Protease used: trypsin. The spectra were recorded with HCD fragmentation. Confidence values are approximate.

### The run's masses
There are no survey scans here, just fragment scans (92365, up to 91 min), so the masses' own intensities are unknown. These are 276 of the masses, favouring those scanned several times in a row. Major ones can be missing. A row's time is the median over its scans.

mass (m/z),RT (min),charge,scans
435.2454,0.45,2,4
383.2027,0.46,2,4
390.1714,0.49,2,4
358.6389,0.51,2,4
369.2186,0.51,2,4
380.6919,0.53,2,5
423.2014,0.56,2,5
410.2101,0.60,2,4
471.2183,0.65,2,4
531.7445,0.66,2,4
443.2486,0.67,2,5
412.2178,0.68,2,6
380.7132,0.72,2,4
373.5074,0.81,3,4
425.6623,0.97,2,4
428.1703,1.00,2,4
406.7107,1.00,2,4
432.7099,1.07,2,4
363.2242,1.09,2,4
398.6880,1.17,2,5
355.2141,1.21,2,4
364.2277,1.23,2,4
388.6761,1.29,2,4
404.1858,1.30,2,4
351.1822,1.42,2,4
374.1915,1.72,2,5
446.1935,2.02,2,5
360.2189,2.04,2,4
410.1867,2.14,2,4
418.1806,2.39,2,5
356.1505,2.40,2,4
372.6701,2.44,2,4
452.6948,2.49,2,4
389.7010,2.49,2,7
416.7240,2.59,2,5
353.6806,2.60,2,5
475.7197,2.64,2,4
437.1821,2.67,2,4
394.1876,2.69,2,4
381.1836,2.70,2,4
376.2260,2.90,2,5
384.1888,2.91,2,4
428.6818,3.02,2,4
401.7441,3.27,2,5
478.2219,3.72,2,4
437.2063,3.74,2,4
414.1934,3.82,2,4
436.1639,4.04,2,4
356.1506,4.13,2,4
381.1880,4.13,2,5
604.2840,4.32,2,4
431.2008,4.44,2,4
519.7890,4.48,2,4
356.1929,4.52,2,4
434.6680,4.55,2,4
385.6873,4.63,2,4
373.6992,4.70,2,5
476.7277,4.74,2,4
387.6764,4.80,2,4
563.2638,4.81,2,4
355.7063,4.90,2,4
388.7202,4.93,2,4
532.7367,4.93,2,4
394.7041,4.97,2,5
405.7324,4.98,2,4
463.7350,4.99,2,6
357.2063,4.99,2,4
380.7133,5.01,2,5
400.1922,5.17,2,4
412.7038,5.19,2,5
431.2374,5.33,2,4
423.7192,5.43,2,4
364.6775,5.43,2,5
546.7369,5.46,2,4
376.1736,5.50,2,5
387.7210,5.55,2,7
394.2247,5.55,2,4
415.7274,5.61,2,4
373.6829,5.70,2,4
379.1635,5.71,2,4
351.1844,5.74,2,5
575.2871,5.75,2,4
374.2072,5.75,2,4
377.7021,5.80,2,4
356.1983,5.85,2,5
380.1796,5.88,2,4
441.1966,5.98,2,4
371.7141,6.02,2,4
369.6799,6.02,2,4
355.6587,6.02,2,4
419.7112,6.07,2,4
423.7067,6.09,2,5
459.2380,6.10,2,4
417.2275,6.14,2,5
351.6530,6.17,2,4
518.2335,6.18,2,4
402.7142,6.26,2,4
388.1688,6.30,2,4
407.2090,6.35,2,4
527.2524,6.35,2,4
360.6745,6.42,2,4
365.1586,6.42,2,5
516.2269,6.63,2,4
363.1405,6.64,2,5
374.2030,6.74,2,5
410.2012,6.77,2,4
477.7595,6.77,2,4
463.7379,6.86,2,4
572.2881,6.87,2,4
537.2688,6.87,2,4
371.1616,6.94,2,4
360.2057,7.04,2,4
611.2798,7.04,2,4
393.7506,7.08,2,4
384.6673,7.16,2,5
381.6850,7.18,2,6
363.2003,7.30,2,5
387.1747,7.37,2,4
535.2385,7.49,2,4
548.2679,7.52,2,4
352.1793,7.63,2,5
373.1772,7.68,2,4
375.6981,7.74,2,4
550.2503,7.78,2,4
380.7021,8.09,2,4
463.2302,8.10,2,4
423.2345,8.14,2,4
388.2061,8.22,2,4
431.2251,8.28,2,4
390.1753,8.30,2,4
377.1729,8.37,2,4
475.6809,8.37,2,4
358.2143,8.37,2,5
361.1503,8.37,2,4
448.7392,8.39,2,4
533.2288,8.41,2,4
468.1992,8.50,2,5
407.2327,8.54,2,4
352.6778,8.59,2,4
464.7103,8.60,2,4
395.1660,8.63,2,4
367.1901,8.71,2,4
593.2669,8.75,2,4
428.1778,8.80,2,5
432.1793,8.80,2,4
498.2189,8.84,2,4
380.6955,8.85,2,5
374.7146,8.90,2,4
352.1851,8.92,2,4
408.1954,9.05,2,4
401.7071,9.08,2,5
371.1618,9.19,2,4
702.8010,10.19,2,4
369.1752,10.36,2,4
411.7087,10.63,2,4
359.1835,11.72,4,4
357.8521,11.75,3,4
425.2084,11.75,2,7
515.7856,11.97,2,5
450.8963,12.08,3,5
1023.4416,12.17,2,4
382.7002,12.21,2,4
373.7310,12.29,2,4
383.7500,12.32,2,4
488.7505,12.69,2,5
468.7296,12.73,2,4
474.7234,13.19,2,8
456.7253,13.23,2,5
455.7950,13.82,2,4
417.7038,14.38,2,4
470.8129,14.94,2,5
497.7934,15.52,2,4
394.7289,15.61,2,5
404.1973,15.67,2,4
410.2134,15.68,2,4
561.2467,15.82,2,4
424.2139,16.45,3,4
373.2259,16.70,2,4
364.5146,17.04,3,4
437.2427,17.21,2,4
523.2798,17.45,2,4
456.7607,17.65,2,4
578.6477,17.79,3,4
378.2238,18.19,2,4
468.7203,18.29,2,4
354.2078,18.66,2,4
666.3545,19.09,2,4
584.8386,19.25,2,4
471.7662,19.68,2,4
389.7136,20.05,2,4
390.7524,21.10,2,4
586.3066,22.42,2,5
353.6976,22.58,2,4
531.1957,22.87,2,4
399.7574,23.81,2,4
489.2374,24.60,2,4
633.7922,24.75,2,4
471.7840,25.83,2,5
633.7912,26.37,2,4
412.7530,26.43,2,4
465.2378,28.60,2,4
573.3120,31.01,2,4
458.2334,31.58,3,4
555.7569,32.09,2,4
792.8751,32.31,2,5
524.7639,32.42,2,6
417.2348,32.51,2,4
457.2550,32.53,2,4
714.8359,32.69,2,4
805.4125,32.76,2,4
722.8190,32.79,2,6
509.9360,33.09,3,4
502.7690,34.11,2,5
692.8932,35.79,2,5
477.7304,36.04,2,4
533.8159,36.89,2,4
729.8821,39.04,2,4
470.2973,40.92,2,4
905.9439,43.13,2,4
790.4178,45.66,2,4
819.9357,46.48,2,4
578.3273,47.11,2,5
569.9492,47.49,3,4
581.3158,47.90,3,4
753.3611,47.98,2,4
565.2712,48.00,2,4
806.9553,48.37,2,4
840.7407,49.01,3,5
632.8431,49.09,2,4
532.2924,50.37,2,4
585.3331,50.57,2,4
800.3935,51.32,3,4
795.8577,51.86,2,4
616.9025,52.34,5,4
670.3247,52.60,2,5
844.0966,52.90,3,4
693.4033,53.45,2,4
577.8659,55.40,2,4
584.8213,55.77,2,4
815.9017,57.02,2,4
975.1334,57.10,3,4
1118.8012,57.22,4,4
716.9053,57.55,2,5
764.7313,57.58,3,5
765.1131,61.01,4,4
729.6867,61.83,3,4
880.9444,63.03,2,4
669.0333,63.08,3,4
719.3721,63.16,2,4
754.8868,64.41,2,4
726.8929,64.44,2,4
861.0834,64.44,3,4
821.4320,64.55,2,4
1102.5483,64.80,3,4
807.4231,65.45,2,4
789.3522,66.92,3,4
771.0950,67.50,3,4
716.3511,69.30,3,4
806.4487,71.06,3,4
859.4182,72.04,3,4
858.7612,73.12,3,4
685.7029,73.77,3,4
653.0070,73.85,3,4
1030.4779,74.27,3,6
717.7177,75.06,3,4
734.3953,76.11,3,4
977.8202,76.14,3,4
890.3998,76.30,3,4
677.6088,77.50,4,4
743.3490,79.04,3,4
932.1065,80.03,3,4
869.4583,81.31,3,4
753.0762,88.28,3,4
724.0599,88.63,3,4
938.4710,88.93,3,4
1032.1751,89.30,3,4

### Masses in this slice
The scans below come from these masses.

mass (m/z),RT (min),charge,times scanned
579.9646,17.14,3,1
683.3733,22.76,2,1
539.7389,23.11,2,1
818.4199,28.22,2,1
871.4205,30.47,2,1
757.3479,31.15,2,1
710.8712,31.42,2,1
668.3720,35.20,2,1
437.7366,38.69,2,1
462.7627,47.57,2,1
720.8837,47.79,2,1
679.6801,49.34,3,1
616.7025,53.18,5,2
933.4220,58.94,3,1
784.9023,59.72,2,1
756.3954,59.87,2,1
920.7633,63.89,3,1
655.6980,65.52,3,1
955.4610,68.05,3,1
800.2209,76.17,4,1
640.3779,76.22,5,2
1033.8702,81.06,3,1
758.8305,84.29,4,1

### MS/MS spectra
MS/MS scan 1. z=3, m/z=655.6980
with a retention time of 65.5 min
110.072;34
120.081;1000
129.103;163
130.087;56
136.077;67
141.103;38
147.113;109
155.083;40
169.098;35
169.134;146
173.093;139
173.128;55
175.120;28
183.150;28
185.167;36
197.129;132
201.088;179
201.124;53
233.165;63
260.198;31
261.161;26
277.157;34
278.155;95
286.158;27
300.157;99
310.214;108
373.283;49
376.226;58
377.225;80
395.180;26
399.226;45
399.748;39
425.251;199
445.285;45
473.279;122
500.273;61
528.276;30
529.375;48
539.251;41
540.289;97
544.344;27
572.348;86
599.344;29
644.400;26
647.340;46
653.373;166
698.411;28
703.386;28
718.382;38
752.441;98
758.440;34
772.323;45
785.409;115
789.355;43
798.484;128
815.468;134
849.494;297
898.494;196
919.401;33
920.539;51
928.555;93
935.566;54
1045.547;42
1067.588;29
Assigned peaks: 147.113 [y1 +K], 278.155 [y2 +M], 377.225 [y3 +V], 540.289 [y4 +Y], 653.373 [y5 +L], 752.441 [y6 +V], 849.494 [y7 +P], 425.251 [y7^2+], 920.539 [y8 +A], 201.088 [b2 +AE], 300.157 [b3 +V], 399.226 [b4 +V], 785.409 [b7 +KEE], 898.494 [b8 +L], 129.103 [y1-H2O], 130.087 [y1-NH3], 173.093 [a2], 141.103 [int. AP-CO], 169.098 [int. AP], 169.134 [int. PV-CO], 197.129 [int. PV], 277.157 [int. LY], 310.214 [int. PVL], 376.226 [int. VLY], 473.279 [int. PVLY], 500.273 [int. KEEL], 572.348 [int. PVLYV], 703.386 [int. PVLYVM], 120.081 [immonium F], 136.077 [immonium Y]
Hits:
1. AEVVKEELFAPVLYVMK: 99%
Further peaks fit a co-eluting peptide: FINDNQGFVLGNDGVLLK [z=3] - 260.198 [y2], 261.161 [b2], 373.283 [y3], 529.375 [y5], 644.400 [y6], 758.440 [y7], 789.355 [b7], 815.468 [y8], 928.555 [y9]

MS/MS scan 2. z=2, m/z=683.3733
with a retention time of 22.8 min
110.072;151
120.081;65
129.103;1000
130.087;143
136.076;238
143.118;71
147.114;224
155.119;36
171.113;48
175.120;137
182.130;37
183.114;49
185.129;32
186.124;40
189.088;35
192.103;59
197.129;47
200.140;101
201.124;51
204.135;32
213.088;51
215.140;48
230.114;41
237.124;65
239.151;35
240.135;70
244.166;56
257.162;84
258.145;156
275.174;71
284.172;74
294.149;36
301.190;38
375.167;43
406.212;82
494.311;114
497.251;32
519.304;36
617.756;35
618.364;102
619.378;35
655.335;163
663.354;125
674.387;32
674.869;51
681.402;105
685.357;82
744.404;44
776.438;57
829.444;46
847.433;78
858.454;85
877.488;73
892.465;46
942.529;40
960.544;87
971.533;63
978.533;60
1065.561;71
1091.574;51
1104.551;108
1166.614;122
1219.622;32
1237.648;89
Assigned peaks: 147.114 [y1 +K], 275.174 [y2 +Q], 406.212 [y3 +M], 519.304 [y4 +L], 663.354 [y6 +GS], 776.438 [y7 +L], 877.488 [y8 +T], 978.533 [y9 +T], 1065.561 [y10 +S], 1166.614 [y11 +T], 1237.648 [y12 +A], 200.140 [b2 +KA], 301.190 [b3 +T], 960.544 [b10], 1091.574 [b11 +M], 1219.622 [b12 +Q], 129.103 [y1-H2O], 130.087 [y1-NH3], 257.162 [y2-H2O], 258.145 [y2-NH3], 182.130 [b2-H2O], 183.114 [b2-NH3], 829.444 [b9-H2O], 942.529 [b10-H2O], 674.869 [parent-NH3^2+]
Hits:
1. KATSTTLGSLMQK: 99%
Further peaks fit a co-eluting peptide: YTQLNSYPLHK [z=2] - 284.172 [y2], 494.311 [y4], 744.404 [y6], 858.454 [y7], 971.533 [y8]

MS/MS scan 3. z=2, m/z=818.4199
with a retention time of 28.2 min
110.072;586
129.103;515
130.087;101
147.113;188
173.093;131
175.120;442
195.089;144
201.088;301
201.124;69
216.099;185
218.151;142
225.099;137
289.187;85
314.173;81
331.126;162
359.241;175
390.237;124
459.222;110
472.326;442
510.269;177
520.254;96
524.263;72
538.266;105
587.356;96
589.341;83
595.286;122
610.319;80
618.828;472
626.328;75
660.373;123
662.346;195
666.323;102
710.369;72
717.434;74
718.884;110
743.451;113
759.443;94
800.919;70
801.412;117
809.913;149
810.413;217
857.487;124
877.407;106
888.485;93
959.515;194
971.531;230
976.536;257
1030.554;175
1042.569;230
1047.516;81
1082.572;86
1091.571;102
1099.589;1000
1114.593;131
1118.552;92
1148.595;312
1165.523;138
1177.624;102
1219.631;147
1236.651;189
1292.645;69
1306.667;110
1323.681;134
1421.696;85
Assigned peaks: nothing assigned
Hits: no peptide assigned
Part of the spectrum fits: TNDSAGDGTTTASVLAR [z=2] - 175.120 [y1], 216.099 [b2], 331.126 [b3], 359.241 [y3], 976.536 [y10], 1091.571 [y11], 1148.595 [y12], 1219.631 [y13], 1306.667 [y14], 1421.696 [y15]

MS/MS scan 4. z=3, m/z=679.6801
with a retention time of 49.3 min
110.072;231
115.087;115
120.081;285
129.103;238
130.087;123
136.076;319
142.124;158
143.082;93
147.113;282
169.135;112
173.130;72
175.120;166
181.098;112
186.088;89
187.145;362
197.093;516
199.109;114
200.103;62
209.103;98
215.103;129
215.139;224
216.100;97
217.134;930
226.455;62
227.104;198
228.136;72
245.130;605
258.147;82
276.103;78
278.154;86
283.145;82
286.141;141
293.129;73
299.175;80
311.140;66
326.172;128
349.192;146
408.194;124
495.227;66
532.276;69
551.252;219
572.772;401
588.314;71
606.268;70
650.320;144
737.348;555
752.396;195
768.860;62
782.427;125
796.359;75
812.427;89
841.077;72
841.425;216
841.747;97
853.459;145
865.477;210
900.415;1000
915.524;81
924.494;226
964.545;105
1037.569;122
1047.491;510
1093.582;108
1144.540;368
Assigned peaks: 147.113 [y1 +K], 532.276 [y4 +EQQ], 782.427 [y6 +HL], 853.459 [y7 +A], 924.494 [y8 +A], 1037.569 [y9 +L], 812.427 [y14^2+], 215.103 [b2 +(ac)-TA], 286.141 [b3 +A], 129.103 [y1-H2O], 130.087 [y1-NH3], 197.093 [b2-H2O], 258.147 [a3], 110.072 [immonium H]
Hits:
1. (ac)-TAAQSQEELLAAHLEQQK: 99%
Further peaks fit a co-eluting peptide: LTPFYSVSDAMK [z=2] - 215.139 [b2], 278.154 [y2], 349.192 [y3], 551.252 [y5], 650.320 [y6], 900.415 [y8], 1047.491 [y9], 1144.540 [y10]

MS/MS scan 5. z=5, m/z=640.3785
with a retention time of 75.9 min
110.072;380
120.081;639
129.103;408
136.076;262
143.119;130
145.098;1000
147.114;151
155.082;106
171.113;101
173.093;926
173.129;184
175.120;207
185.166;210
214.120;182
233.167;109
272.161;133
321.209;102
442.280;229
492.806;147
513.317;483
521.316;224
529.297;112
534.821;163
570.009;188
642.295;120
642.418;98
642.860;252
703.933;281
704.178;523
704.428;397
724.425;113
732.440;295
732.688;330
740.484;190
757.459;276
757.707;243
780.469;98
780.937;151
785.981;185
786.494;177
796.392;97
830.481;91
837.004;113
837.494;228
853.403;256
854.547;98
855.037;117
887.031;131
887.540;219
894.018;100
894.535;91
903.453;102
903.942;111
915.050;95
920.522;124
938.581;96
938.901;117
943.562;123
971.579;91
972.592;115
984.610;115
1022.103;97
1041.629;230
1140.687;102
Assigned peaks: 175.120 [y1 +R], 442.280 [y4 +GPL], 513.317 [y5 +A], 321.209 [y6^2+ +K], 740.484 [y7 +V], 887.540 [y8 +F], 984.610 [y9 +P], 492.806 [y9^2+], 1041.629 [y10 +G], 521.316 [y10^2+], 1140.687 [y11 +V], 785.981 [y15^2+], 570.009 [y16^3+ +H], 173.093 [b2 +TA], 272.161 [b3 +V], 155.082 [b2-H2O], 145.098 [a2], 143.119 [int. AV-CO], 171.113 [int. AV], 214.120 [int. VN], 110.072 [immonium H], 120.081 [immonium F]
Hits:
1. TAVNPLLRGVEVGLAHGFLLVGPFVKAGPLR: 50%
2. TAVNPLLRGVEVGLAHGFLIVGPFVKAGPLR: 50%

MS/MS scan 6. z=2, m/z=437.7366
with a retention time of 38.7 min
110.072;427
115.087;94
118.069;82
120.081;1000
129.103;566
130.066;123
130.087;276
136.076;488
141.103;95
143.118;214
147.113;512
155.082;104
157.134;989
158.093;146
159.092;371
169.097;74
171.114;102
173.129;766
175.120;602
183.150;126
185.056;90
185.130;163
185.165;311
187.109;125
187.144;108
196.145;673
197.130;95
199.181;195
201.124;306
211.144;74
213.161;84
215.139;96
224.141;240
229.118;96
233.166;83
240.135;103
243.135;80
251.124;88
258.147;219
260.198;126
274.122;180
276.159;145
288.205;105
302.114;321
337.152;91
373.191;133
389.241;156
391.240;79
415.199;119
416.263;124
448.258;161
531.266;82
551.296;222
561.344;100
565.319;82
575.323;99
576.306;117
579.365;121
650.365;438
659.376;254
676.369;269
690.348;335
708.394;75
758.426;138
Assigned peaks: 147.113 [y1 +K], 276.159 [y2 +E], 389.241 [y3 +L], 575.323 [y4 +W], 690.348 [y5 +D], 185.130 [b2 +AI], 129.103 [y1-H2O], 130.087 [y1-NH3], 258.147 [y2-H2O], 157.134 [a2], 415.199 [int. IDW], 159.092 [immonium W]
Hits:
1. AIDWLEK: 99%

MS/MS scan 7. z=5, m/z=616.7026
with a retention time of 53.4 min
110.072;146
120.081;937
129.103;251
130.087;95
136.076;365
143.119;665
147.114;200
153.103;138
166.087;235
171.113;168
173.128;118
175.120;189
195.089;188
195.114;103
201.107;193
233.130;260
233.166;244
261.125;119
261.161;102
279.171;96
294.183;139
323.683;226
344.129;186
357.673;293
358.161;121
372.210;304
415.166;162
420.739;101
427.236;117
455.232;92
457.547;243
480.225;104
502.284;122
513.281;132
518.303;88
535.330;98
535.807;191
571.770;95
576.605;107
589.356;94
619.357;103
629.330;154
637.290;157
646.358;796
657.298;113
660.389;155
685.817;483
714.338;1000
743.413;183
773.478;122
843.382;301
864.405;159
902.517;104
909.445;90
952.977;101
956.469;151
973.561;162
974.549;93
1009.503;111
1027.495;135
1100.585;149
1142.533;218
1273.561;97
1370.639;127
Assigned peaks: nothing assigned
Hits: not identified

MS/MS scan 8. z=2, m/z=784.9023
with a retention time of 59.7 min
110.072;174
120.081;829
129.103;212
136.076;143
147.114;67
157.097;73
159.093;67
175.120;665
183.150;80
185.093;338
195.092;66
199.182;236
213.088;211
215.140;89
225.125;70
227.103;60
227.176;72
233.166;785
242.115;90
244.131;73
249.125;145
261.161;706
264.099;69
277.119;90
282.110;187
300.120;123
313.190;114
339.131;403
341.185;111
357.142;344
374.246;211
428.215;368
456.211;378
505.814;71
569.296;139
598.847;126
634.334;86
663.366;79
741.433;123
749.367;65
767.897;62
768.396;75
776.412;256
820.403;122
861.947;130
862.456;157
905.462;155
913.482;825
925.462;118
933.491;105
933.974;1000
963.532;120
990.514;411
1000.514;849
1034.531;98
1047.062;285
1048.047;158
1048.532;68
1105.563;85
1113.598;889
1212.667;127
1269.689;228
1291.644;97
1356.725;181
Assigned peaks: 175.120 [y1 +R], 913.482 [y7], 1000.514 [y8 +S], 1113.598 [y9 +L], 1212.667 [y10 +V], 1269.689 [y11 +G], 1356.725 [y12 +S], 213.088 [b2 +DP], 300.120 [b3 +S], 357.142 [b4 +G], 456.211 [b5 +V], 569.296 [b6 +L], 282.110 [b3-H2O], 339.131 [b4-H2O], 185.093 [a2], 428.215 [a5], 129.103 [int. GV-CO], 157.097 [int. GV], 215.140 [int. TL], 242.115 [int. PSG], 244.131 [int. SGV], 341.185 [int. PSGV], 136.076 [immonium Y]
Hits:
1. DPSGVLSPYTYTLR: 99%
Further peaks fit a co-eluting peptide: FEGEATLADLMQSR [z=2] - 277.119 [b2], 634.334 [y5], 749.367 [y6], 820.403 [y7], 933.491 [y8], 1034.531 [y9], 1291.644 [y12]

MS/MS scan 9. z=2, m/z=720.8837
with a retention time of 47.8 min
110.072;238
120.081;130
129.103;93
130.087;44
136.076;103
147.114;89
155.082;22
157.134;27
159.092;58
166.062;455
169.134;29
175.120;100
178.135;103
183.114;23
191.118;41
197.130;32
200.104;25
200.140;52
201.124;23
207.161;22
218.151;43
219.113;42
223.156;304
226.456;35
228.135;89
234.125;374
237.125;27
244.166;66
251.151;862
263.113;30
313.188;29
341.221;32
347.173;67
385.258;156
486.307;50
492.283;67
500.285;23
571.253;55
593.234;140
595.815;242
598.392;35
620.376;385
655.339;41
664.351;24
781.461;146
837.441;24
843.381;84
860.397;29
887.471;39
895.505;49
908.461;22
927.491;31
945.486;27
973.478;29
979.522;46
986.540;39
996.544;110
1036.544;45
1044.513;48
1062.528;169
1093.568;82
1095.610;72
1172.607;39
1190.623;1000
Assigned peaks: 147.114 [y1 +K], 218.151 [y2 +A], 598.392 [y6], 979.522 [y9 +PFD(na)], 1036.544 [y10 +G], 1093.568 [y11 +G], 1190.623 [y12 +P], 595.815 [y12^2+], 664.351 [y13^2+ +H], 251.151 [b2 +LH], 843.381 [b8], 129.103 [y1-H2O], 130.087 [y1-NH3], 200.140 [y2-H2O], 201.124 [y2-NH3], 1172.607 [y12-H2O], 655.339 [y13-H2O^2+], 223.156 [a2], 155.082 [int. PG], 593.234 [int. PGGPFD(na)], 110.072 [immonium H], 120.081 [immonium F]
Hits:
1. LHPGGPFDPLGLAK with a sodium ion in place of a proton (+21.982 Da) (unlocalised): 90%

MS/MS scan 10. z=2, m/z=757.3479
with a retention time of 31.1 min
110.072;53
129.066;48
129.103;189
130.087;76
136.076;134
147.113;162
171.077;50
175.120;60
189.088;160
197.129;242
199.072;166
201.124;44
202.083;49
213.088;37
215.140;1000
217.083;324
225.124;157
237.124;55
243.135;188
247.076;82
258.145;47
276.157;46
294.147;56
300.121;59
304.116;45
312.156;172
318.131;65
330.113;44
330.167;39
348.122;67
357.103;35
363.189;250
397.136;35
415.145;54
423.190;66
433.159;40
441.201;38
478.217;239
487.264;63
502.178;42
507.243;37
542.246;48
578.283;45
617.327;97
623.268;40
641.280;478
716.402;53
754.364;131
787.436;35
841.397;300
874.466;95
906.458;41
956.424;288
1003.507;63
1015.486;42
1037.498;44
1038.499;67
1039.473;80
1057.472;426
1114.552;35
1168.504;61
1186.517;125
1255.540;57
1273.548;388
Assigned peaks: 147.113 [y1 +K], 617.327 [y6], 716.402 [y7 +V], 787.436 [y8 +A], 874.466 [y9 +S], 1003.507 [y10 +E], 247.076 [b2 +MD], 348.122 [b3 +T], 129.103 [y1-H2O], 130.087 [y1-NH3], 330.113 [b3-H2O], 136.076 [immonium Y]
Hits:
1. MDTYESAVGEANVK: 90%

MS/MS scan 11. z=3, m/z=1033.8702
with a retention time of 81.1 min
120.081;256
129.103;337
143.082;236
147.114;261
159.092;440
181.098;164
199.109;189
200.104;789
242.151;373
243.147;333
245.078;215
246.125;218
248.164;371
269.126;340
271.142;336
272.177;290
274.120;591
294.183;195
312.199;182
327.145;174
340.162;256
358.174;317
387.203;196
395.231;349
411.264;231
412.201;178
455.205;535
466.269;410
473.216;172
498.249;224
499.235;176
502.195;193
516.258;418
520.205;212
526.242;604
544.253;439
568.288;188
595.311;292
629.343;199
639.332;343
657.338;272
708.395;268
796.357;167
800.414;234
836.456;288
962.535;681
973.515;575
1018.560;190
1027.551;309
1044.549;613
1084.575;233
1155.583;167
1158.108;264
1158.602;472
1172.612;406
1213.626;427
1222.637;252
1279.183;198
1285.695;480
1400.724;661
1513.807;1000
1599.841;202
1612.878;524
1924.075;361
Assigned peaks: 147.114 [y1 +K], 248.164 [y2 +T], 395.231 [y3 +F], 466.269 [y4 +A], 595.311 [y5 +E], 708.395 [y6 +L], 836.456 [y7 +Q], 973.515 [y8 +H], 1044.549 [y9 +A], 1172.612 [y10 +Q], 1285.695 [y11 +L], 1400.724 [y12 +D], 1513.807 [y13 +L], 1612.878 [y14 +V], 1924.075 [y17 +PTL], 962.535 [y17^2+], 1084.575 [y19^2+ +DE], 1158.108 [y20^2+ +F], 143.082 [b2 +AA], 200.104 [b3 +G], 271.142 [b4 +A], 358.174 [b5 +S], 544.253 [b6 +W], 657.338 [b7 +I], 129.103 [y1-H2O], 1155.583 [y10-NH3], 1213.626 [y21-NH3^2+], 340.162 [b5-H2O], 526.242 [b6-H2O], 639.332 [b7-H2O], 243.147 [a4], 516.258 [a6], 629.343 [a7], 181.098 [int. PT-H2O], 199.109 [int. PT], 242.151 [int. IQ], 245.078 [int. DE], 246.125 [int. SW-CO], 274.120 [int. SW], 387.203 [int. SWI], 411.264 [int. PTLV], 520.205 [int. QFDE], 120.081 [immonium F], 159.092 [immonium W], 1158.602 [y20^2+ isotope]
Hits:
1. AAGASWIQFDEPTLVLDLQAHQLEAFTK: 90%

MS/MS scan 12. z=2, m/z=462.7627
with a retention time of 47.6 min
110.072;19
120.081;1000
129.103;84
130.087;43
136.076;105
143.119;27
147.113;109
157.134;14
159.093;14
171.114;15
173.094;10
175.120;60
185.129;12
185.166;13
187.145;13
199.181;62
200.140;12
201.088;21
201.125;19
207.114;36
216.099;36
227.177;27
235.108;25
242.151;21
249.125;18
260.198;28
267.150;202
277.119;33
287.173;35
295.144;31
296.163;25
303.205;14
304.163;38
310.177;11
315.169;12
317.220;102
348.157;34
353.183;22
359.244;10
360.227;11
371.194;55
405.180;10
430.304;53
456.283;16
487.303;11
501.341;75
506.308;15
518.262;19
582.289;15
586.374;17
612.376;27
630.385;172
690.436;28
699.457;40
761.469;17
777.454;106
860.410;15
Assigned peaks: 147.113 [y1 +K], 260.198 [y2 +I], 317.220 [y3 +G], 430.304 [y4 +I], 501.341 [y5 +A], 630.385 [y6 +E], 777.454 [y7 +F], 295.144 [b2 +FF], 129.103 [y1-H2O], 130.087 [y1-NH3], 612.376 [y6-H2O], 267.150 [a2], 143.119 [int. IG-CO], 157.134 [int. AI-CO], 171.114 [int. IG], 173.094 [int. EA-CO], 185.129 [int. AI], 201.088 [int. EA], 242.151 [int. AIG], 249.125 [int. FE-CO], 277.119 [int. FE], 348.157 [int. FEA], 371.194 [int. EAIG], 120.081 [immonium F]
Hits:
1. FFEAIGIK: 99%

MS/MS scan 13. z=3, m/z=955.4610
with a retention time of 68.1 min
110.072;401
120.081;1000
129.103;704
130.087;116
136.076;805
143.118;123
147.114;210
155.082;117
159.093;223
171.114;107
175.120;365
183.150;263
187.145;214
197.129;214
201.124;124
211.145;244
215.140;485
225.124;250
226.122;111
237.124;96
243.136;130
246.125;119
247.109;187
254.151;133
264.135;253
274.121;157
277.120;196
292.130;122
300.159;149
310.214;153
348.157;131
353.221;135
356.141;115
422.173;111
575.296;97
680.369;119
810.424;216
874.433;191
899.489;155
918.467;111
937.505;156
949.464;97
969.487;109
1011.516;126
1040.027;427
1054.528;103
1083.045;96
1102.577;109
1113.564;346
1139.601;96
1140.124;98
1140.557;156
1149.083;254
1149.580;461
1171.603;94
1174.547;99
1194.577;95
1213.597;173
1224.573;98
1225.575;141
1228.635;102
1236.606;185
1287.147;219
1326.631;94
Assigned peaks: 175.120 [y1 +R], 899.489 [y7], 810.424 [y13^2+], 918.467 [y15^2+ +TD], 1011.516 [y17^2+ +SV], 1040.027 [y18^2+ +G], 1113.564 [y19^2+ +F], 1149.083 [y20^2+ +A], 1213.597 [y21^2+ +E], 1287.147 [y22^2+ +F], 292.130 [b2 +QY], 1140.557 [y20-NH3^2+], 274.121 [b2-H2O], 422.173 [b3-NH3], 264.135 [a2], 949.464 [parent-H2O^3+], 348.157 [int. FEA], 120.081 [immonium F], 136.076 [immonium Y], 1149.580 [y20^2+ isotope]
Hits:
1. QYFEAFGSVTDVVIMYDQQTNRPR: 90%

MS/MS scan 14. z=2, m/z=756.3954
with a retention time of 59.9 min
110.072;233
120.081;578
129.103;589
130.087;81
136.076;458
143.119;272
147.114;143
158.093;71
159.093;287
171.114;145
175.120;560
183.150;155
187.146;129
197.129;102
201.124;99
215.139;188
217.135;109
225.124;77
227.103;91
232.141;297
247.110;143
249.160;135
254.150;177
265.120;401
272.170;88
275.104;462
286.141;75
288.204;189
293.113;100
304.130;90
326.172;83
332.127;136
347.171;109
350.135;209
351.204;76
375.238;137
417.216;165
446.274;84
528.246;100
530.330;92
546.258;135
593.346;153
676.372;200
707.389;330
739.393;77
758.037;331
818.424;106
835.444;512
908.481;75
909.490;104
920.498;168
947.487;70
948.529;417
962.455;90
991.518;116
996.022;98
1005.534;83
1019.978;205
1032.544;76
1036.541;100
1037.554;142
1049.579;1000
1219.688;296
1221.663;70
Assigned peaks: 175.120 [y1 +R], 288.204 [y2 +I], 375.238 [y3 +S], 446.274 [y4 +A], 593.346 [y5 +F], 707.389 [y6 +N], 835.444 [y7 +Q], 948.529 [y8 +L], 1049.579 [y9 +T], 1219.688 [y11 +GI], 293.113 [b2 +EY], 350.135 [b3 +G], 158.093 [y1-NH3], 818.424 [y7-NH3], 1032.544 [y9-NH3], 275.104 [b2-H2O], 332.127 [b3-H2O], 546.258 [b5-H2O], 265.120 [a2], 143.119 [int. GI-CO], 171.114 [int. GI], 187.146 [int. IT-CO], 197.129 [int. IT-H2O], 201.124 [int. SI], 215.139 [int. IT], 120.081 [immonium F], 136.076 [immonium Y]
Hits:
1. EYGITLQNFASIR: 99%

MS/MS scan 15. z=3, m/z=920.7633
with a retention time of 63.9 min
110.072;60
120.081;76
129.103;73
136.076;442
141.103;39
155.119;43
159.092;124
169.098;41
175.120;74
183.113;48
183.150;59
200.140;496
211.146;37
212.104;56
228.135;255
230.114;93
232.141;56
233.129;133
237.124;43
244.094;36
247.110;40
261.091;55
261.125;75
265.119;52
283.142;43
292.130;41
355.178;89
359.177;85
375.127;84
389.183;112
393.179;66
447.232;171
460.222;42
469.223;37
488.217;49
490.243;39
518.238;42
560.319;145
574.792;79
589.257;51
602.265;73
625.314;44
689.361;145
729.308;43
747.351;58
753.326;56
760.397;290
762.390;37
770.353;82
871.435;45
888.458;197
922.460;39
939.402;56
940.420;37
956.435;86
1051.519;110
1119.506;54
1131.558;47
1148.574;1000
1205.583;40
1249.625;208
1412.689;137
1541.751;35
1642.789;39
Assigned peaks: 175.120 [y1 +R], 232.141 [y2 +G], 447.232 [y4 +SQ], 560.319 [y5 +I], 689.361 [y6 +E], 760.397 [y7 +A], 888.458 [y8 +Q], 1051.519 [y9 +Y], 1148.574 [y10 +P], 574.792 [y10^2+], 1249.625 [y11 +T], 625.314 [y11^2+], 1412.689 [y12 +Y], 228.135 [b2 +NI], 359.177 [b3 +M], 488.217 [b4 +E], 602.265 [b5 +N], 770.353 [b7 +PA], 956.435 [b8 +W], 1119.506 [b9 +Y], 871.435 [y8-NH3], 1131.558 [y10-NH3], 753.326 [b7-NH3], 939.402 [b8-NH3], 200.140 [a2], 460.222 [a4], 141.103 [int. PA-CO], 169.098 [int. PA], 212.104 [int. NP], 230.114 [int. TQ], 233.129 [int. PY-CO], 237.124 [int. YT-CO], 244.094 [int. EN], 247.110 [int. YT-H2O], 261.091 [int. ME], 261.125 [int. PY], 265.119 [int. YT], 283.142 [int. NPA], 292.130 [int. QY], 355.178 [int. PAW], 389.183 [int. PYQ], 393.179 [int. YTQ], 469.223 [int. NPAW], 747.351 [int. PAWYTQ], 136.076 [immonium Y], 159.092 [immonium W]
Hits:
1. NIMENPAWYTQYTPYQAEISQGR: 99%

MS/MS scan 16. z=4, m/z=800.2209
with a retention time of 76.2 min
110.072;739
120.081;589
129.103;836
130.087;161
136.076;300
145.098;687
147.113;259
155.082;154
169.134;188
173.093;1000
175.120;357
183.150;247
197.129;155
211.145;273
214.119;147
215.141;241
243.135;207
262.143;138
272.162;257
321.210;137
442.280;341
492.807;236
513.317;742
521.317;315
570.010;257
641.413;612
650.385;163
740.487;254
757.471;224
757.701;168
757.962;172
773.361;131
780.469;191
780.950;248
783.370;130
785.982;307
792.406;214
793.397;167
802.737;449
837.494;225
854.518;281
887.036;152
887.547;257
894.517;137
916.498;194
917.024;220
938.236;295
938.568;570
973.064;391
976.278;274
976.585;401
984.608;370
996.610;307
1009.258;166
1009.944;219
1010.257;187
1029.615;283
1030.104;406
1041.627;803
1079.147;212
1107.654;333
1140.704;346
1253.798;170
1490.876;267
Assigned peaks: 175.120 [y1 +R], 442.280 [y4 +GPL], 513.317 [y5 +A], 641.413 [y6 +K], 321.210 [y6^2+], 740.487 [y7 +V], 887.547 [y8 +F], 984.608 [y9 +P], 492.807 [y9^2+], 1041.627 [y10 +G], 521.317 [y10^2+], 1140.704 [y11 +V], 1253.798 [y12 +L], 757.471 [y14^2+ +FL], 785.982 [y15^2+ +G], 854.518 [y16^2+ +H], 570.010 [y16^3+], 650.385 [y19^3+ +GLA], 938.236 [y27^3+], 173.093 [b2 +TA], 272.162 [b3 +V], 1490.876 [b15], 973.064 [b19^2+], 1029.615 [b20^2+ +L], 1079.147 [b21^2+ +V], 1107.654 [b22^2+ +G], 155.082 [b2-H2O], 145.098 [a2], 183.150 [int. PL-CO], 211.145 [int. PL], 214.119 [int. VN], 110.072 [immonium H], 120.081 [immonium F], 938.568 [y27^3+ isotope]
Hits:
1. TAVNPLLRGVEVGLAHGFLLVGPFVKAGPLR: 50%
2. TAVNPLLRGVEVGLAHGFLIVGPFVKAGPLR: 50%

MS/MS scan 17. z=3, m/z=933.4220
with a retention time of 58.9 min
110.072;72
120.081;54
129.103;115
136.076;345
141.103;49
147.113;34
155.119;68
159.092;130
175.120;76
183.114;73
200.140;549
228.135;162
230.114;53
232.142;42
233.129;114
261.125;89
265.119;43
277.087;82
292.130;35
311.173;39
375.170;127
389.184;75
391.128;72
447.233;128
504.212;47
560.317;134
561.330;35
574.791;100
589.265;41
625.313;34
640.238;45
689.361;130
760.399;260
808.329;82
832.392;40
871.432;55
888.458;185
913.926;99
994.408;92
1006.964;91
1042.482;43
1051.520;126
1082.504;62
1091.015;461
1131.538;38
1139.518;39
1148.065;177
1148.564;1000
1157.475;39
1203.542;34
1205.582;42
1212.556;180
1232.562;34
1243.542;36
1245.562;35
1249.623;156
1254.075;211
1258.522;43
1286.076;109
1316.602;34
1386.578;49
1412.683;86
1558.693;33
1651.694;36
Assigned peaks: nothing assigned
Hits: no confident match

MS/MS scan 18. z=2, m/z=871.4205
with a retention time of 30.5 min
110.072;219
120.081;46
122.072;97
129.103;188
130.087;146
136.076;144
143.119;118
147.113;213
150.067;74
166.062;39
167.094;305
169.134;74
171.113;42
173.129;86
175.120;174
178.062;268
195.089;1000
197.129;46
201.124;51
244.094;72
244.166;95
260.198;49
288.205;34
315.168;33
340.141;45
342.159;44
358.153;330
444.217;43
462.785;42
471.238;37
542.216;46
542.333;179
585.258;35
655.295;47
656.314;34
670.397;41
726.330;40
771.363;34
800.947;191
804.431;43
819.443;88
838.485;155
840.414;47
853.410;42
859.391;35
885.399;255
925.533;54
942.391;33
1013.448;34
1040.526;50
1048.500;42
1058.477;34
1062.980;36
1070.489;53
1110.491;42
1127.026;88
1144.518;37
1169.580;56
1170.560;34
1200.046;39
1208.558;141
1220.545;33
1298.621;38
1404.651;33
Assigned peaks: 147.113 [y1 +K], 542.333 [y5], 670.397 [y7 +GA], 838.485 [y9 +PA], 1040.526 [y11 +DS], 1169.580 [y12 +E], 1298.621 [y13 +E], 771.363 [y15^2+ +NE], 201.124 [b2 +SL], 315.168 [b3 +N], 444.217 [b4 +E], 129.103 [y1-H2O], 130.087 [y1-NH3], 173.129 [a2]
Hits:
1. SLNEEEDSPAGAPNLAK: 90%

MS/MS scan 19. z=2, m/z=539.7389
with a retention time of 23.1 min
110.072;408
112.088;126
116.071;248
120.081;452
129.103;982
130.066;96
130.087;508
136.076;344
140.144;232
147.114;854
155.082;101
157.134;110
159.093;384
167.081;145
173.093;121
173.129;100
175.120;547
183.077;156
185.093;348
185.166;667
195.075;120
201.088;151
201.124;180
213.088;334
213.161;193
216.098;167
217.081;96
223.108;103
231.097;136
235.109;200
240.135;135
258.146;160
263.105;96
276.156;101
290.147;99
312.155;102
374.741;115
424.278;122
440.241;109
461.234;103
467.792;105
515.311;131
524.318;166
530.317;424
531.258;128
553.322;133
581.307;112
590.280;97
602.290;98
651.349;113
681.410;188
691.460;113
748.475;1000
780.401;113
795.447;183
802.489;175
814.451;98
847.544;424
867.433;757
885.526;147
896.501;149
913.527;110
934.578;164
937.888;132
Assigned peaks: 147.114 [y1 +K], 461.234 [y5], 590.280 [y6 +E], 129.103 [y1-H2O], 130.087 [y1-NH3], 258.146 [y3-NH3]
Hits:
1. EMDLEGEAGK: 90%

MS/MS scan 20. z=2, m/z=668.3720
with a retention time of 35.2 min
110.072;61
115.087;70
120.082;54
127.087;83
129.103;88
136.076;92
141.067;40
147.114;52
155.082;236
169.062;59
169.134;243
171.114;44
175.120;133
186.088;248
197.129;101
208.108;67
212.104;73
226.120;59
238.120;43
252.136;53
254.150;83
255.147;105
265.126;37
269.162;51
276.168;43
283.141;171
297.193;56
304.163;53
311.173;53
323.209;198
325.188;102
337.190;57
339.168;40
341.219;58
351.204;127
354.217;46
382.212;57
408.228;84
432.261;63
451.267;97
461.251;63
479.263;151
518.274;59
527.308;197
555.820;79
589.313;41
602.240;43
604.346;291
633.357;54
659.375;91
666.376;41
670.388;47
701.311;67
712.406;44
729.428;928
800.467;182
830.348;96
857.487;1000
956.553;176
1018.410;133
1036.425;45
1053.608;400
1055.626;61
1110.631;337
Assigned peaks: 175.120 [y1 +R], 276.168 [y2 +T], 432.261 [y4 +GV], 729.428 [y7 +PSI], 800.467 [y8 +A], 857.487 [y9 +G], 956.553 [y10 +V], 1053.608 [y11 +P], 527.308 [y11^2+], 1110.631 [y12 +G], 555.820 [y12^2+], 604.346 [y13^2+ +P], 226.120 [b3 +AGP], 283.141 [b4 +G], 479.263 [b6 +PV], 712.406 [y7-NH3], 208.108 [b3-H2O], 461.251 [b6-H2O], 518.274 [b7-H2O], 589.313 [b8-H2O], 255.147 [a4], 451.267 [a6], 659.375 [parent-H2O^2+], 127.087 [int. GP-CO], 155.082 [int. GP], 169.134 [int. PV-CO], 171.114 [int. IG], 197.129 [int. PV], 212.104 [int. GPG], 252.136 [int. PGP], 254.150 [int. GPV], 311.173 [int. GPVG], 325.188 [int. PVGA], 351.204 [int. PGPV], 408.228 [int. PGPVG]
Hits:
1. AGPGPVGAPSIGVTR: 75%
2. something else: 25%

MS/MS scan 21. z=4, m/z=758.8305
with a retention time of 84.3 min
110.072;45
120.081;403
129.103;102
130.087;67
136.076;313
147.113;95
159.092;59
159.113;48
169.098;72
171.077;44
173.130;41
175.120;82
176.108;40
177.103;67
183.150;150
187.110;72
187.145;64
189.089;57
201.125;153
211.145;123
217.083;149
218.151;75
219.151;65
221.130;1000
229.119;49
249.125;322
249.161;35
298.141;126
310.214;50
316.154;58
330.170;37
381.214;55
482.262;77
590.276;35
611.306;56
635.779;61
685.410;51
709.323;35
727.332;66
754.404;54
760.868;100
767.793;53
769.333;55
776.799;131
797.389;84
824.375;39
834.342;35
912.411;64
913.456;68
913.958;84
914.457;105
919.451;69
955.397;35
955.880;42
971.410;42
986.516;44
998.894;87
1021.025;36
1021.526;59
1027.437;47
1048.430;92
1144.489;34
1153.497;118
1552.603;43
Assigned peaks: 147.113 [y1 +K], 218.151 [y2 +A], 381.214 [y3 +Y], 482.262 [y4 +T], 611.306 [y5 +E], 797.389 [y6 +W], 912.411 [y7 +D], 1027.437 [y8 +D], 1552.603 [y12], 776.799 [y12^2+], 998.894 [y16^2+], 1048.430 [y17^2+ +V], 1153.497 [y19^2+ +PI], 249.125 [b2 +TF], 727.332 [b6], 824.375 [b7 +P], 129.103 [y1-H2O], 130.087 [y1-NH3], 201.125 [y2-NH3], 767.793 [y12-H2O^2+], 1144.489 [y19-H2O^2+], 709.323 [b6-H2O], 919.451 [b8-H2O], 221.130 [a2], 159.113 [int. VS-CO], 169.098 [int. VS-H2O], 183.150 [int. PI-CO], 187.110 [int. VS], 189.089 [int. SE-CO], 211.145 [int. PI], 217.083 [int. SE], 298.141 [int. VSE-H2O], 310.214 [int. PIV], 316.154 [int. VSE], 330.170 [int. SIE], 120.081 [immonium F], 136.076 [immonium Y], 159.092 [immonium W]
Hits:
1. TFVSEYPIVSIEDPFDQDDWETYAK with a calcium ion in place of two protons (+37.947 Da) (unlocalised): 90%

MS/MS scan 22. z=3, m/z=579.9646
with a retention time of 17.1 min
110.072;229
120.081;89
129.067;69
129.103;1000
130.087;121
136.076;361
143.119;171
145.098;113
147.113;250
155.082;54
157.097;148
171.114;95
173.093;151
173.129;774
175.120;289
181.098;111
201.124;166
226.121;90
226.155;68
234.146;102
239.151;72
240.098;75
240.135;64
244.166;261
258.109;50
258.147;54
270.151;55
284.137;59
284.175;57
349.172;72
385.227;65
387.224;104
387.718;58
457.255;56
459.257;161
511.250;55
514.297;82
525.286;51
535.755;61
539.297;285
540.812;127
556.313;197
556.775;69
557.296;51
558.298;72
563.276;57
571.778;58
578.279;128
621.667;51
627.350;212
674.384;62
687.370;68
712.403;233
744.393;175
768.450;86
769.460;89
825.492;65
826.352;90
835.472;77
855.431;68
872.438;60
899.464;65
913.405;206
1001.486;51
Assigned peaks: 147.113 [y1 +K], 284.175 [y2 +H], 539.297 [y5 +PAS], 270.151 [y5^2+], 913.405 [y9], 556.313 [b6], 712.403 [b8 +VG], 825.492 [b9 +I], 129.103 [y1-H2O], 130.087 [y1-NH3], 239.151 [b3-H2O], 240.135 [b3-NH3], 120.081 [b3-H2O^2+], 240.098 [int. GAE-H2O], 258.109 [int. GAE], 258.147 [int. GIS], 110.072 [immonium H]
Hits:
1. KAGAEVVGISGDDPASHK: 90%

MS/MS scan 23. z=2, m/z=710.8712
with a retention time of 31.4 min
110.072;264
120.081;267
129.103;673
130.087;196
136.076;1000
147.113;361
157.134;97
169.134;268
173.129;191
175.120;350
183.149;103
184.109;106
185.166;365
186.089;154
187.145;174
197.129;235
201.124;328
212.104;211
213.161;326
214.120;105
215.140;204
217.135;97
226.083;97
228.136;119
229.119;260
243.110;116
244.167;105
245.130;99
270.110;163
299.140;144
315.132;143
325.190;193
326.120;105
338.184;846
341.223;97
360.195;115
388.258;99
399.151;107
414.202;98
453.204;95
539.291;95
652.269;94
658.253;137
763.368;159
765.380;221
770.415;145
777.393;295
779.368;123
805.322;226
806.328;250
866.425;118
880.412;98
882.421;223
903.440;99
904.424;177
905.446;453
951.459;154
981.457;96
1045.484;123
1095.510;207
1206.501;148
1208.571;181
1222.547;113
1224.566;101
Assigned peaks: 147.113 [y1 +K], 779.368 [y7], 880.412 [y8 +T], 981.457 [y9 +T], 1095.510 [y10 +N], 1208.571 [y11 +L], 213.161 [b2 +VL], 129.103 [y1-H2O], 130.087 [y1-NH3], 185.166 [a2]
Hits:
1. VLLNTTTESSPMK: 90%

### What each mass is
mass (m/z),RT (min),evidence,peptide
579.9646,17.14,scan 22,KAGAEVVGISGDDPASHK
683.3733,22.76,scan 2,KATSTTLGSLMQK
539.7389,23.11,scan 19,EMDLEGEAGK
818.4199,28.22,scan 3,not assigned
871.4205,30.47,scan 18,SLNEEEDSPAGAPNLAK
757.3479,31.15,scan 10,MDTYESAVGEANVK
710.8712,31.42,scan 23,VLLNTTTESSPMK
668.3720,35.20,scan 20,AGPGPVGAPSIGVTR (uncertain)
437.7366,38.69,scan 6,AIDWLEK
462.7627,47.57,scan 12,FFEAIGIK
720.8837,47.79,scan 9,"LHPGGPFDPLGLAK plus a sodium ion in place of a proton (+21.982 Da), site not determined"
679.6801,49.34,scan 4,(ac)-TAAQSQEELLAAHLEQQK
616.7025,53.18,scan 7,not assigned
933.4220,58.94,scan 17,not assigned
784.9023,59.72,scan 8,DPSGVLSPYTYTLR
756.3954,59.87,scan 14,EYGITLQNFASIR
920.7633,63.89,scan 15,NIMENPAWYTQYTPYQAEISQGR
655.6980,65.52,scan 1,AEVVKEELFAPVLYVMK
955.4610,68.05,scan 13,QYFEAFGSVTDVVIMYDQQTNRPR
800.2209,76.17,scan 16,TAVNPLLRGVEVGLAHGFLLVGPFVKAGPLR (I or L uncertain)
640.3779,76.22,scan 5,TAVNPLLRGVEVGLAHGFLLVGPFVKAGPLR (I or L uncertain)
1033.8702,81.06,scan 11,AAGASWIQFDEPTLVLDLQAHQLEAFTK
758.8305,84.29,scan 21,"TFVSEYPIVSIEDPFDQDDWETYAK, carrying a calcium ion in place of two protons (+37.947 Da) at an undetermined site"